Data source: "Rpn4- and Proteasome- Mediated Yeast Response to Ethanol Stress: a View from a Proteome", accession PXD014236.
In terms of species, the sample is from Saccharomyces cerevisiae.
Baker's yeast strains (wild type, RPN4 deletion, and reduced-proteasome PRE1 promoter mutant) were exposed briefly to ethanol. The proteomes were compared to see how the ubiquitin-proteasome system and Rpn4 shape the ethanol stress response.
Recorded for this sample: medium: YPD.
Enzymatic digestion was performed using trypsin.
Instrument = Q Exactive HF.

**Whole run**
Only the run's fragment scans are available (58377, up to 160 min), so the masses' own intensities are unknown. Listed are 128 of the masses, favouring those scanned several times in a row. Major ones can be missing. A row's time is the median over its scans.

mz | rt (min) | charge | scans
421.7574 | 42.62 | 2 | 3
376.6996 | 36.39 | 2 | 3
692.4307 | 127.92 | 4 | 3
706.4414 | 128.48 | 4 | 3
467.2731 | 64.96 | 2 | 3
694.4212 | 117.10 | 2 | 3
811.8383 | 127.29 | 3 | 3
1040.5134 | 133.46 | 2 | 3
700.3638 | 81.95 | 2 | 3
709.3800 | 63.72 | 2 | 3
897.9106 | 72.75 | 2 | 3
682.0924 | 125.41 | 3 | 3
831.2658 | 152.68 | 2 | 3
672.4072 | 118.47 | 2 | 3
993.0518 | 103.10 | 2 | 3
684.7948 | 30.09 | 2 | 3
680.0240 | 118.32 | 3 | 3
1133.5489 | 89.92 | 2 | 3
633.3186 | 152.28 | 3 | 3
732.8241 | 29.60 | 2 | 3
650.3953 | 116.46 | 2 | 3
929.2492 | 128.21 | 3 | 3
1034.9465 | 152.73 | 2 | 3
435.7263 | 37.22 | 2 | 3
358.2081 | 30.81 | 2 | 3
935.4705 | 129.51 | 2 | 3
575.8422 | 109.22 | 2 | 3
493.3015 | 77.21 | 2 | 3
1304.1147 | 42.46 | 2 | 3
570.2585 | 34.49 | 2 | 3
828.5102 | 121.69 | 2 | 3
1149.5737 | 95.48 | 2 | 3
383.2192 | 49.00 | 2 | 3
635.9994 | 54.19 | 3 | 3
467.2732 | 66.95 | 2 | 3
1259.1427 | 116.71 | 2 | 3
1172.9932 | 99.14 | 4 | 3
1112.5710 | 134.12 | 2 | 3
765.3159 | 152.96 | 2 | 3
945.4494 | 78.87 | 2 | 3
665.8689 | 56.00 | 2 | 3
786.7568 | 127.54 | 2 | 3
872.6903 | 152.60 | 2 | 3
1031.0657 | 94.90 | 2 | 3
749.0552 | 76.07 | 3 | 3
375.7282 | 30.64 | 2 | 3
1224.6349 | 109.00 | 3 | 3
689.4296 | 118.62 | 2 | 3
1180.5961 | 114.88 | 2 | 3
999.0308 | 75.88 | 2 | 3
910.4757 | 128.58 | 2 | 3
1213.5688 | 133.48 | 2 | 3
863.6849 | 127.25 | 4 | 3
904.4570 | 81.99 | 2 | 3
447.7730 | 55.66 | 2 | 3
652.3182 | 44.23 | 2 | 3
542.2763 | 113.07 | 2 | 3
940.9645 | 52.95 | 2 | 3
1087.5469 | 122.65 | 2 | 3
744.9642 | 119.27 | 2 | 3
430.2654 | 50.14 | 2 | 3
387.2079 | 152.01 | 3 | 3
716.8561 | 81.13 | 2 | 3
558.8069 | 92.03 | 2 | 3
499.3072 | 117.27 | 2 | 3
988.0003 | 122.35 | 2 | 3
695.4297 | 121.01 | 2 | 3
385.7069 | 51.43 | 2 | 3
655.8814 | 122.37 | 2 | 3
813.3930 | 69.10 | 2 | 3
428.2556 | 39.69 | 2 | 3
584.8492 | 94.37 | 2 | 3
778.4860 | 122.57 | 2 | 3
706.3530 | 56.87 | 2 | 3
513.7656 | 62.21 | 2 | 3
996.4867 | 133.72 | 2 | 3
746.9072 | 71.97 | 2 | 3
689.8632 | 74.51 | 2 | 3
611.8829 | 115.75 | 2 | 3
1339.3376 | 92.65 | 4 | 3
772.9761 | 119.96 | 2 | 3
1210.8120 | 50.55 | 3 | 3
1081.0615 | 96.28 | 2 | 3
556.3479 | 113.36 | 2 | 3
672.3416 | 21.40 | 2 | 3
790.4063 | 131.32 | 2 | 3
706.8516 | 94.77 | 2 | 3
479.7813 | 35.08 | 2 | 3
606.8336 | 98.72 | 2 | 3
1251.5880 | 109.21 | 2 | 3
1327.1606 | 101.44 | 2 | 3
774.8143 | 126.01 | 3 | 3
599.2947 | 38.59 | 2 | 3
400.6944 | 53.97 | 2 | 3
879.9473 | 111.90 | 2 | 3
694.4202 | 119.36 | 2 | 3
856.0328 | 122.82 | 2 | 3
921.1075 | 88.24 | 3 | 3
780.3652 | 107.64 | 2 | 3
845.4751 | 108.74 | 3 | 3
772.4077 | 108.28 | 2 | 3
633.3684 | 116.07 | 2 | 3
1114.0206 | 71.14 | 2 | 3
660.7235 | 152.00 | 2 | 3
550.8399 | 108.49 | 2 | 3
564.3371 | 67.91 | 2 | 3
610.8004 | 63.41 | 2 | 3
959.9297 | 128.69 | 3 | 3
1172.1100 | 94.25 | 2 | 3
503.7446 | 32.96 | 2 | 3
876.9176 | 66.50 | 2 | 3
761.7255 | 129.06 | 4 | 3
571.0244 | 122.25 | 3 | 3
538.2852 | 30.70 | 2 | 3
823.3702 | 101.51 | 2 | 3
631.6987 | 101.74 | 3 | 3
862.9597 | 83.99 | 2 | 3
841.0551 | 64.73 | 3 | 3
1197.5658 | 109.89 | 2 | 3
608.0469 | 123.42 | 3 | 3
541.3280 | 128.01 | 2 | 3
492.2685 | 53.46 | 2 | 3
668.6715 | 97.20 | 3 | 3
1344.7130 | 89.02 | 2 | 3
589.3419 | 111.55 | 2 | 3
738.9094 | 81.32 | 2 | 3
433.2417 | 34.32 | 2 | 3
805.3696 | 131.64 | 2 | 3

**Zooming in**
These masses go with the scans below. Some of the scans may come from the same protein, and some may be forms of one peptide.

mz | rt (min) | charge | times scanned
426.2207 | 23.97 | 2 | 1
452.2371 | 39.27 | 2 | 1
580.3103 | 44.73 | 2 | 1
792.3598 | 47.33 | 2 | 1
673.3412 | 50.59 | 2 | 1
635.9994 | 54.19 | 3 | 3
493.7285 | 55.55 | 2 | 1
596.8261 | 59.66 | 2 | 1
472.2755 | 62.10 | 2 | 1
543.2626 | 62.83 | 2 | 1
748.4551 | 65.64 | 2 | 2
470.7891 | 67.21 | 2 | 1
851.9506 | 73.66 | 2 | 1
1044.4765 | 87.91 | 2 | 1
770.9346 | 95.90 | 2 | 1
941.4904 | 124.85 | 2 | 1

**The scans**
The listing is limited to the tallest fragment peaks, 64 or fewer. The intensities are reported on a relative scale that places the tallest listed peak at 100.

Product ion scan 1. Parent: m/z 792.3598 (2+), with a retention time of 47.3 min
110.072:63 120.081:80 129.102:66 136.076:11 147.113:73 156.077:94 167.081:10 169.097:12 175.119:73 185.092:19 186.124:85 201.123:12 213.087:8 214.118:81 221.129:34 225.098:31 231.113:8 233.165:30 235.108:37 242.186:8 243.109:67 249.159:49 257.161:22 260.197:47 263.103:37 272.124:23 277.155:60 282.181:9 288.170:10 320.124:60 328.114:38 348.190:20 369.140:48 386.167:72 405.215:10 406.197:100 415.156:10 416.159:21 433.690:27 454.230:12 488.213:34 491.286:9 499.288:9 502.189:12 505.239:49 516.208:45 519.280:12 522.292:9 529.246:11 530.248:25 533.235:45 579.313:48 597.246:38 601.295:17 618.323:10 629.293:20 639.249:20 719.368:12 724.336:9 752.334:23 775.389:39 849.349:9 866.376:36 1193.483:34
Peak labels: 147.113 is y1 | 129.102 is y1-H2O | 110.072 is imm. H | 597.246 is b10^2 | 866.376 is b7 | 1193.483 is b10 | 433.690 is b7^2 | 752.334 is b6 | 639.249 is b5 | 502.189 is b4 | 849.349 is b7-NH3 | 724.336 is a6
Ranked matches:
- DDRDHINPDDLMK (confidence 98%)
From: 26S proteasome subunit RPT4 (RPT4, P53549)

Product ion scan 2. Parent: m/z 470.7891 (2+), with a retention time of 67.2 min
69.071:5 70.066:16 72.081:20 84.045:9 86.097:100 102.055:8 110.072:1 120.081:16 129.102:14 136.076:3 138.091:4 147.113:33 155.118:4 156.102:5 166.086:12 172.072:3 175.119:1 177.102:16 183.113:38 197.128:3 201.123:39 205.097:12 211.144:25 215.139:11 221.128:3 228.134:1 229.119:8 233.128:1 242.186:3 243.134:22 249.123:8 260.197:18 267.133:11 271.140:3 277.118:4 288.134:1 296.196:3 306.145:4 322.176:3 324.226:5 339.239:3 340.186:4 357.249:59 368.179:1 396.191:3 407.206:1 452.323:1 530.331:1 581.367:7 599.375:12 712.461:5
Peak labels: 86.097 is imm. L/I | 357.249 is y3 | 201.123 is a2 | 147.113 is y1 | 211.144 is int LP | 243.134 is int IE | 72.081 is imm. V | 260.197 is y2 | 70.066 is imm. P | 129.102 is y1-H2O | 599.375 is y5 | 215.139 is int IE-CO | 84.045 is imm. E-H2O | 102.055 is a1 | 229.119 is b2 | 581.367 is y5-H2O | 324.226 is int LPL | 712.461 is y6 | 340.186 is int ELP | 242.186 is y2-H2O | 339.239 is y3-H2O | 322.176 is int ELP-H2O | 452.323 is y4-H2O
Ranked matches:
- EVIELPLK (confidence 98%)
From: 26S proteasome subunit RPT4 (RPT4, P53549)

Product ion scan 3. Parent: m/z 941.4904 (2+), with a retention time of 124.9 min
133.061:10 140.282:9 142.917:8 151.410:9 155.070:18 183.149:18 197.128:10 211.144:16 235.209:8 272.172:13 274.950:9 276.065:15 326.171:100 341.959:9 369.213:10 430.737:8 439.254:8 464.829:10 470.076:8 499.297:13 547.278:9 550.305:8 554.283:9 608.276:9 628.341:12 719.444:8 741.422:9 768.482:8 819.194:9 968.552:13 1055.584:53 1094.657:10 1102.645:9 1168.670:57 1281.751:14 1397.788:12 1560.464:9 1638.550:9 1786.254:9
Peak labels: 326.171 is int PLD | 1168.670 is y10 | 1055.584 is y9 | 276.065 is b2 | 1281.751 is y11 | 272.172 is y2 | 499.297 is y4 | 968.552 is y8 | 628.341 is y5 | 741.422 is y6 | 439.254 is int PLDI
Ranked matches:
- DC(cam)PLDIISNLLELNPR (confidence 99%)
From: Protein transport protein SEC39 (SEC39, Q12745)

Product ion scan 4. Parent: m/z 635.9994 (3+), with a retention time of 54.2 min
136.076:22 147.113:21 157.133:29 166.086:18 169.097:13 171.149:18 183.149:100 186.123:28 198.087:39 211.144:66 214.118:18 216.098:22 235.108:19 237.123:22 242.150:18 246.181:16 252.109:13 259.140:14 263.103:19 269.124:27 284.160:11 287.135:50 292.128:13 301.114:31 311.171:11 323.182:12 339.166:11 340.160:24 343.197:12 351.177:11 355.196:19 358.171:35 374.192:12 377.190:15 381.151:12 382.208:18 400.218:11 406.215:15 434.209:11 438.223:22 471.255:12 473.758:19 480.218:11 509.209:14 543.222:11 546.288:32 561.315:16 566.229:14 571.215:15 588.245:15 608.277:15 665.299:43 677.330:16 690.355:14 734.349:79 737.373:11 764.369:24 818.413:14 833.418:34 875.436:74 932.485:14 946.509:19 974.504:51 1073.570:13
Peak labels: 183.149 is a2 | 734.349 is y7 | 875.436 is b10 | 211.144 is b2 | 974.504 is b11 | 833.418 is y8 | 546.288 is y5 | 301.114 is int GEN | 186.123 is int NV-CO | 438.223 is b10^2 | 147.113 is y1 | 946.509 is a11 | 214.118 is int NV | 677.330 is y6 | 246.181 is y2 | 561.315 is b6 | 818.413 is b9 | 690.355 is b7 | 932.485 is y9 | 1073.570 is b12 | 252.109 is int GGH | 343.197 is y3-NH3 | 471.255 is y4-H2O | 374.192 is b8^2 | 381.151 is int GGHE | 339.166 is y6^2 | 351.177 is int VGGH
Ranked matches:
- PLVGGHEGAGVVVGMGENVK (confidence 99%)
From: Alcohol dehydrogenase 1 (ADH1, P00330) (or a close relative)

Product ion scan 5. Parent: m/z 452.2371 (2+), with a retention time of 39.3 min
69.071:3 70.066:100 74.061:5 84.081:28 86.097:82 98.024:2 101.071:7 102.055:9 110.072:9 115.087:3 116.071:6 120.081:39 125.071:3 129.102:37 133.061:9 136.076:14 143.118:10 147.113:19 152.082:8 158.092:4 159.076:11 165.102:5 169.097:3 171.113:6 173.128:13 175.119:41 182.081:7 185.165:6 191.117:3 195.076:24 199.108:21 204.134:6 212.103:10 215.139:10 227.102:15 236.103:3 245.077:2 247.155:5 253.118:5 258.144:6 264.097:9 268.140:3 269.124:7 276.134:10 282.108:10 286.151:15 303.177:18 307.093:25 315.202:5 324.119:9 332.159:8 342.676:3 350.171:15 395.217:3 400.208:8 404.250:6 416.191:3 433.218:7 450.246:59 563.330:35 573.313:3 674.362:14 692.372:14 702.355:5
Peak labels: 70.066 is imm. P | 86.097 is imm. L/I | 450.246 is y3 | 175.119 is y1 | 120.081 is imm. F | 563.330 is y4 | 195.076 is b2-NH3 | 199.108 is int PE-CO | 303.177 is y2 | 286.151 is y2-NH3 | 227.102 is int PE | 692.372 is y5 | 674.362 is y5-H2O | 212.103 is b2 | 276.134 is int FQ | 324.119 is b3-NH3 | 102.055 is imm. E | 433.218 is y3-NH3 | 101.071 is imm. Q | 158.092 is y1-NH3 | 395.217 is y6^2
Ranked matches:
- NPEIFQR (confidence 99%)
From: 26S proteasome subunit RPT4 (RPT4, P53549)

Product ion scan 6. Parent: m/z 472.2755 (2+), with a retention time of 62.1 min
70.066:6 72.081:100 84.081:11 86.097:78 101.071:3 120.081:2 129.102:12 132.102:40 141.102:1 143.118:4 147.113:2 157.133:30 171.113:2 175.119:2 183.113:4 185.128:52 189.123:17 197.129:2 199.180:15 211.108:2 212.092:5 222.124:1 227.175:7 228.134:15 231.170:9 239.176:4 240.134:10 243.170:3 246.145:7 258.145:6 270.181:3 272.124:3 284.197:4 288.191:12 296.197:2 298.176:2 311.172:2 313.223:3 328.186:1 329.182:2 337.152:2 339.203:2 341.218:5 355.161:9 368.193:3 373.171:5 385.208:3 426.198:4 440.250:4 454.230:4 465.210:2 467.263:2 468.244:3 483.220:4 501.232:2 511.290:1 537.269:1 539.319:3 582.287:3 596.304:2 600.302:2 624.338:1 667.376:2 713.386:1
Peak labels: 72.081 is imm. V | 86.097 is imm. L/I | 132.102 is y1 | 228.134 is int VGA | 84.081 is imm. K-NH3 | 240.134 is b2-H2O | 355.161 is b3-H2O | 231.170 is y2 | 258.145 is b2 | 341.218 is y4-H2O | 373.171 is b3 | 143.118 is int AV-CO | 284.197 is y3-H2O | 468.244 is b4-H2O | 270.181 is int IVG | 385.208 is int DIVG | 171.113 is int AV | 624.338 is b6-H2O | 713.386 is b7 | 328.186 is int DIV
Ranked matches:
- EKDIVGAVL (confidence 95%)
From: Alcohol dehydrogenase 1 (ADH1, P00330)

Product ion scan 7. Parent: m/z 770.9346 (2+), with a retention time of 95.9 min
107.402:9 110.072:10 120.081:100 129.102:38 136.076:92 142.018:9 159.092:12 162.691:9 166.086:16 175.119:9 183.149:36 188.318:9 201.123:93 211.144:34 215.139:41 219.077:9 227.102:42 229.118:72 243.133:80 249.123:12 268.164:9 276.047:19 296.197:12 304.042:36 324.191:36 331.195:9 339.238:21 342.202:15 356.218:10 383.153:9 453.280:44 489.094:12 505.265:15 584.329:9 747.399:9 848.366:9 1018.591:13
Peak labels: 120.081 is imm. F | 201.123 is a2 | 243.133 is int IE | 229.118 is b2 | 453.280 is int PLKN | 227.102 is int PE | 215.139 is int IE-CO | 324.191 is b3-H2O | 183.149 is int LP-CO | 211.144 is int LP | 339.238 is int PLK | 166.086 is y1 | 505.265 is y4 | 342.202 is b3 | 1018.591 is b9-H2O | 356.218 is int IEL | 584.329 is b5 | 747.399 is y6
Ranked matches:
- EVIELPLKNPEIF (confidence 99%)
From: 26S proteasome subunit RPT4 (RPT4, P53549)

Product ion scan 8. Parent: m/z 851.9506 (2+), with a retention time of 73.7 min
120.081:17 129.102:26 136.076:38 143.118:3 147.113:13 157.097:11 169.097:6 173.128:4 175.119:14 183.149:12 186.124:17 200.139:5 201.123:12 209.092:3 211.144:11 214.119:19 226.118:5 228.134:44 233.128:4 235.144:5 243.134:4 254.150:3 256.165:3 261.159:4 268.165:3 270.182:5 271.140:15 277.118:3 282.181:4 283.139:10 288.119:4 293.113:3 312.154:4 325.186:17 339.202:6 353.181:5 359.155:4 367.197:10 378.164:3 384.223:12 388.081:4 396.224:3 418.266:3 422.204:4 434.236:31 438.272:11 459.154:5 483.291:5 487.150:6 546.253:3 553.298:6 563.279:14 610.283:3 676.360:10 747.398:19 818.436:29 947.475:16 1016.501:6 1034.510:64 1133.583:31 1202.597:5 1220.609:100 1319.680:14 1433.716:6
Peak labels: 1220.609 is y12 | 1034.510 is y10 | 228.134 is int IN | 1133.583 is y11 | 434.236 is y4 | 818.436 is y8 | 129.102 is a2 | 214.119 is int NV | 747.398 is y7 | 186.124 is int NV-CO | 947.475 is y9 | 563.279 is y5 | 1319.680 is y13 | 175.119 is y1 | 384.223 is b4 | 157.097 is b2 | 367.197 is b4-NH3 | 676.360 is y6 | 1433.716 is y14 | 553.298 is b6-NH3 | 1016.501 is y10-H2O | 270.182 is b3 | 483.291 is b5 | 200.139 is int IN-CO | 1202.597 is y12-H2O | 288.119 is int SEA | 359.155 is int SEAA | 243.134 is int IE | 256.165 is int AAI | 546.253 is y5-NH3
Ranked matches:
- GVINVSVSEAAIEASTR (confidence 99%)
From: Alcohol dehydrogenase 1 (ADH1, P00330) (or a close relative)

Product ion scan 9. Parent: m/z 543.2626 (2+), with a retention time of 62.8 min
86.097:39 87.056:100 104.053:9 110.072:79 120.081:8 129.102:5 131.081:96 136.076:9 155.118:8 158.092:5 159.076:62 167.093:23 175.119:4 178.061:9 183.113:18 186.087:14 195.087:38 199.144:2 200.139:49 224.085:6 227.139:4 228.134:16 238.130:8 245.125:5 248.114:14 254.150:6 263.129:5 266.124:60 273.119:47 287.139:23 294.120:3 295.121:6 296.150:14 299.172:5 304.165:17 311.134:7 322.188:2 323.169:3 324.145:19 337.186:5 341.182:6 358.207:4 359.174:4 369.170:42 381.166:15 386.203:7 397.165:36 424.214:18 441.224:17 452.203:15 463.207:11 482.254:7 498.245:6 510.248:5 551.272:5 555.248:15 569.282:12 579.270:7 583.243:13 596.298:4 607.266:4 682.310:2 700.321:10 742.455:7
Peak labels: 87.056 is imm. N | 131.081 is a2 | 110.072 is imm. H | 159.076 is b2 | 266.124 is int AGH | 273.119 is b3 | 86.097 is imm. L/I | 397.165 is int MAGH | 441.224 is y3 | 304.165 is y2 | 452.203 is int AGHW | 381.166 is int GHW | 569.282 is y5 | 700.321 is y6 | 104.053 is imm. M | 386.203 is b4 | 498.245 is y4 | 299.172 is int ANL | 245.125 is a3 | 359.174 is int NLM | 358.207 is a4
Ranked matches:
- SANLMAGHWV (confidence 99%)
From: Alcohol dehydrogenase 1 (ADH1, P00330)

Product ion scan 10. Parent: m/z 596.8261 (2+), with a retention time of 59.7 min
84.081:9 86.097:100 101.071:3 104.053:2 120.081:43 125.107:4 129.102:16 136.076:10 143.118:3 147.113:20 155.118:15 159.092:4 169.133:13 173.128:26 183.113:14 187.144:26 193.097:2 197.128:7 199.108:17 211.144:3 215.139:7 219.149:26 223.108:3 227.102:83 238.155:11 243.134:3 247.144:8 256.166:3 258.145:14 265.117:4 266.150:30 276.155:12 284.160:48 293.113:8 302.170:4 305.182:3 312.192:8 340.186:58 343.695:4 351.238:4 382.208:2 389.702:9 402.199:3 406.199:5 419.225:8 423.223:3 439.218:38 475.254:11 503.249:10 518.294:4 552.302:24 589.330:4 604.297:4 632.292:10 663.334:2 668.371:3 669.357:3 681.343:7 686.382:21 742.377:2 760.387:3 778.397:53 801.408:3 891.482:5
Peak labels: 86.097 is imm. L/I | 227.102 is int PE | 340.186 is int LPE | 778.397 is y6 | 284.160 is b3-H2O | 439.218 is y3 | 187.144 is int TL-CO | 173.128 is a2 | 552.302 is y4 | 147.113 is y1 | 199.108 is int PE-CO | 129.102 is y1-H2O | 183.113 is b2-H2O | 258.145 is y2-H2O | 276.155 is y2 | 632.292 is int PEIYE | 503.249 is int PEIY | 136.076 is imm. Y | 389.702 is y6^2 | 84.081 is imm. K-NH3 | 312.192 is int TLP | 293.113 is int YE | 681.343 is y5 | 197.128 is int TL-H2O | 215.139 is int TL | 406.199 is int EIY | 891.482 is y7 | 265.117 is int YE-CO | 302.170 is b3 | 243.134 is int EI | 211.144 is int LP | 760.387 is y6-H2O | 663.334 is y5-H2O
Ranked matches:
- LSTLPEIYEK (confidence 99%)
From: Alcohol dehydrogenase 1 (ADH1, P00330)

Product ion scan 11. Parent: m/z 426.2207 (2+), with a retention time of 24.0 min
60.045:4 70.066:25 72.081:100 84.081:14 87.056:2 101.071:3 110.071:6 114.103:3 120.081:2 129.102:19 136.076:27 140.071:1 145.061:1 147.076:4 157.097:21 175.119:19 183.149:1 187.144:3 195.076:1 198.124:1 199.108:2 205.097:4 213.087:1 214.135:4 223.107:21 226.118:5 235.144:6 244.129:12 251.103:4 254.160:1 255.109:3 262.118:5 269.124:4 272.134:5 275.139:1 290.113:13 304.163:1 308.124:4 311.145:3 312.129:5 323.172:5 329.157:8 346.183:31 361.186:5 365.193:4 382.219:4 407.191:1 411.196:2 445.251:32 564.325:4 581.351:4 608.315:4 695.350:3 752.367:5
Peak labels: 72.081 is imm. V | 445.251 is y4 | 346.183 is y3 | 136.076 is imm. Y | 223.107 is int SY-CO | 157.097 is b2 | 129.102 is a2 | 175.119 is y1 | 290.113 is int GSY-H2O | 244.129 is b3 | 329.157 is y3-NH3 | 752.367 is y7 | 226.118 is b3-H2O | 272.134 is y2-NH3 | 608.315 is y5 | 251.103 is int SY | 308.124 is int GSY | 60.045 is imm. S | 695.350 is y6 | 87.056 is imm. N | 145.061 is int GS | 407.191 is b4
Ranked matches:
- VGSYVGNR (confidence 99%)
From: Alcohol dehydrogenase 1 (ADH1, P00330) (or a close relative)

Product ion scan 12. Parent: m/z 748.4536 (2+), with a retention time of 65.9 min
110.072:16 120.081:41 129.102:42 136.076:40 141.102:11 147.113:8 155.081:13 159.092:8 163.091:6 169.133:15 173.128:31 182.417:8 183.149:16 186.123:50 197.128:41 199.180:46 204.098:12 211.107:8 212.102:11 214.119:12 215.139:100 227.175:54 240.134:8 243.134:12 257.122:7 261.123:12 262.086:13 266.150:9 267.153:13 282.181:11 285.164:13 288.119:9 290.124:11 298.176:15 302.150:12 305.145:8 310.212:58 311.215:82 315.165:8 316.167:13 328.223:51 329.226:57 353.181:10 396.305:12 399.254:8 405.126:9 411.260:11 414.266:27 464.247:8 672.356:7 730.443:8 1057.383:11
Peak labels: no assignments
Ranked matches: not identified

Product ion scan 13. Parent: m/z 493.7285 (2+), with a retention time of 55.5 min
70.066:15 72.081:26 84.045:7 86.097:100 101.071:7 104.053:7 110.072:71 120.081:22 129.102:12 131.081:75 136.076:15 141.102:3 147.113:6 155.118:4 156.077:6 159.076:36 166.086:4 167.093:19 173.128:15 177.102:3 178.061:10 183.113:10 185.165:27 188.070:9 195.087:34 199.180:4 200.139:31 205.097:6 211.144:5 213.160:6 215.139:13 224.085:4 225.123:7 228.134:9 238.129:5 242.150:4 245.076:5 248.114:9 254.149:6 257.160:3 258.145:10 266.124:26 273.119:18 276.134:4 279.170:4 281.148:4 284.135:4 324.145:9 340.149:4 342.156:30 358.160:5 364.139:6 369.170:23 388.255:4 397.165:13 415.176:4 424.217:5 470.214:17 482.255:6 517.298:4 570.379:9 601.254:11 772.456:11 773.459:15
Against scan 9, the neutral mass is about 99.07 Da lighter. The peaks in common include scan 9's b2 and b3. Moved by the same mass: scan 9's y2 to 205.097 (y1 here), y3 to 342.156 (y2 here), y5 to 470.214 (y4 here), y6 to 601.254 (y5 here).
Peak labels: 86.097 is imm. L/I | 131.081 is a2 | 110.072 is imm. H | 159.076 is b2 | 195.087 is int GH | 200.139 is int NL-CO | 342.156 is y2 | 266.124 is int AGH | 167.093 is int GH-CO | 273.119 is b3 | 470.214 is y4 | 397.165 is int MAGH | 601.254 is y5 | 324.145 is y2-H2O | 228.134 is int NL | 104.053 is imm. M | 205.097 is y1
Ranked matches:
- SANLMAGHW (confidence 99%)
From: Alcohol dehydrogenase 1 (ADH1, P00330)

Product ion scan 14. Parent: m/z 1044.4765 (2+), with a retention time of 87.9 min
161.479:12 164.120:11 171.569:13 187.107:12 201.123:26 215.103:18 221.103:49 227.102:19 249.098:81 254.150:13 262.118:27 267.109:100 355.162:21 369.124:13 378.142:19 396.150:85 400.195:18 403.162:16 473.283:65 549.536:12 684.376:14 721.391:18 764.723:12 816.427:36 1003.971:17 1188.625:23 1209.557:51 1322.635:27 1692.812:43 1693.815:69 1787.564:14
Peak labels: 267.109 is b2 | 396.150 is b3 | 249.098 is b2-H2O | 1693.815 is y15 13C | 473.283 is y5 | 1209.557 is y11 | 1692.812 is y15 | 816.427 is y8 | 1322.635 is y12 | 378.142 is b3-H2O | 227.102 is int EP | 215.103 is int VD | 187.107 is int VD-CO
Ranked matches:
- EHEPC(cam)IIFMDEVDAIGGR (confidence 90%)
From: 26S proteasome subunit RPT4 (RPT4, P53549)

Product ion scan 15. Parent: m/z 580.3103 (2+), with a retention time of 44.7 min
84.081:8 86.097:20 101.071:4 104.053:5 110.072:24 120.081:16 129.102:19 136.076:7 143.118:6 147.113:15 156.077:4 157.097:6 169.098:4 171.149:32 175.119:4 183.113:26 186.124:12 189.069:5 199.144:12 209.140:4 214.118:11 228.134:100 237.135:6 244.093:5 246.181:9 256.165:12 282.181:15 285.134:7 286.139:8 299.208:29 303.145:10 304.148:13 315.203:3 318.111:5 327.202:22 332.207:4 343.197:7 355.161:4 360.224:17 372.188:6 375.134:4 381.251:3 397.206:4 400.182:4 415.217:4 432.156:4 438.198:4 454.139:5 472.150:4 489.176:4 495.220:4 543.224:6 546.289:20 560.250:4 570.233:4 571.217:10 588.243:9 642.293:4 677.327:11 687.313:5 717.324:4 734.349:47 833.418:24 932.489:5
Relative to scan 4, this peptide measures about 746.37 Da lighter. The peaks in common include scan 4's y1, y2, y5, y6, y7, y8 and y9. Shifted by that mass: that scan's b11 to 228.134 (b3 here), b12 to 327.202 (b4 here).
Peak labels: 228.134 is b3 | 734.349 is y7 | 171.149 is int VV-CO | 299.208 is a4 | 833.418 is y8 | 327.202 is b4 | 546.289 is y5 | 129.102 is y1-H2O | 360.224 is y3 | 147.113 is y1 | 199.144 is int VV | 256.165 is int GVV | 186.124 is int NV-CO | 214.118 is int NV | 677.327 is y6 | 246.181 is y2 | 84.081 is imm. K-NH3 | 343.197 is y3-NH3 | 157.097 is int GV | 104.053 is imm. M | 318.111 is int MGE | 244.093 is int EN | 932.489 is y9 | 189.069 is int GM | 400.182 is int GENV | 375.134 is int GMGE | 432.156 is int MGEN | 101.071 is a2 | 717.324 is y7-NH3
Ranked matches:
- AGVVVGMGENVK (confidence 99%)
From: Alcohol dehydrogenase 1 (ADH1, P00330) (or a close relative)

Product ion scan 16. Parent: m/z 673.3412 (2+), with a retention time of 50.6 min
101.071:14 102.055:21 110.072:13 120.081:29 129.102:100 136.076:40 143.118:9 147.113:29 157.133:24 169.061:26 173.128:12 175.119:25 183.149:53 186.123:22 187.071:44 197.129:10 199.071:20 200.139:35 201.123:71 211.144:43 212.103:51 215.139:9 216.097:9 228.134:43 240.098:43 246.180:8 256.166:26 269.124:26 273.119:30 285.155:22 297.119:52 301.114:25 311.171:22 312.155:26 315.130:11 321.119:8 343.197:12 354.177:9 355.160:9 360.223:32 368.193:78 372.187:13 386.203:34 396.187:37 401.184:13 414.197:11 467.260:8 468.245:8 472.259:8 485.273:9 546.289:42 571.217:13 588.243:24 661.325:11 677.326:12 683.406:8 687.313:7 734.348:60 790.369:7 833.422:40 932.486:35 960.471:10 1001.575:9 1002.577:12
Compared with scan 15, the neutral mass is about 186.06 Da heavier. The peaks in common include scan 15's y1, y2, y3, y5, y6, y7, y8 and y9. Shifted by that mass: that scan's b3 to 414.197 (b5 here).
Peak labels: 129.102 is y1-H2O | 734.348 is y7 | 297.119 is b4-H2O | 187.071 is b2 | 240.098 is b3-H2O | 228.134 is int AGV | 546.289 is y5 | 833.422 is y8 | 396.187 is b5-H2O | 932.486 is y9 | 386.203 is a5 | 360.223 is y3 | 147.113 is y1 | 169.061 is b2-H2O | 256.166 is int GVV | 301.114 is int GEN | 285.155 is int GAGV | 102.055 is a1 | 343.197 is y3-NH3 | 677.326 is y6 | 315.130 is b4 | 414.197 is b5 | 246.180 is y2
Ranked matches:
- EGAGVVVGMGENVK (confidence 99%)
From: Alcohol dehydrogenase 1 (ADH1, P00330) (or a close relative)

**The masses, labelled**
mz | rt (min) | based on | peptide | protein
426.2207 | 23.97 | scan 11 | VGSYVGNR | ADH1 (or a close relative)
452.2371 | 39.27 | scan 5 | NPEIFQR | RPT4
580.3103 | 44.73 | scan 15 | AGVVVGMGENVK | ADH1 (or a close relative)
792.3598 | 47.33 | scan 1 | DDRDHINPDDLMK | RPT4
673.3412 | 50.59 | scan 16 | EGAGVVVGMGENVK | ADH1 (or a close relative)
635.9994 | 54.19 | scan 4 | PLVGGHEGAGVVVGMGENVK | ADH1 (or a close relative)
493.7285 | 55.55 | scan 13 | SANLMAGHW | ADH1
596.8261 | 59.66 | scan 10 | LSTLPEIYEK | ADH1
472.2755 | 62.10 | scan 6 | EKDIVGAVL | ADH1
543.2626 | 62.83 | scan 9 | SANLMAGHWV | ADH1
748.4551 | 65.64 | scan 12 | unknown | -
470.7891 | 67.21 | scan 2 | EVIELPLK | RPT4
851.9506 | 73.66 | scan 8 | GVINVSVSEAAIEASTR | ADH1 (or a close relative)
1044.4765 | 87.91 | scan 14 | EHEPC(cam)IIFMDEVDAIGGR | RPT4
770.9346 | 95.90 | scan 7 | EVIELPLKNPEIF | RPT4
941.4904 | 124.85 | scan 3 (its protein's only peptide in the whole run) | DC(cam)PLDIISNLLELNPR | SEC39 (rests on one peptide)

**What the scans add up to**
- Scans 1, 2, 5, 7 and 14: 5 peptides of 26S proteasome subunit RPT4 (RPT4, P53549). These scans cover residues 195-209, 272-289 and 405-417 of its 437 residues.
- Scans 4, 6, 8, 9, 10, 11, 13, 15 and 16: 9 peptides of Alcohol dehydrogenase 1 (ADH1, P00330). These scans cover residues 62-81, 165-174, 225-233, 242-258, 292-299 and 323-332 of its 348 residues. 5 of the peptides could also come from a close relative.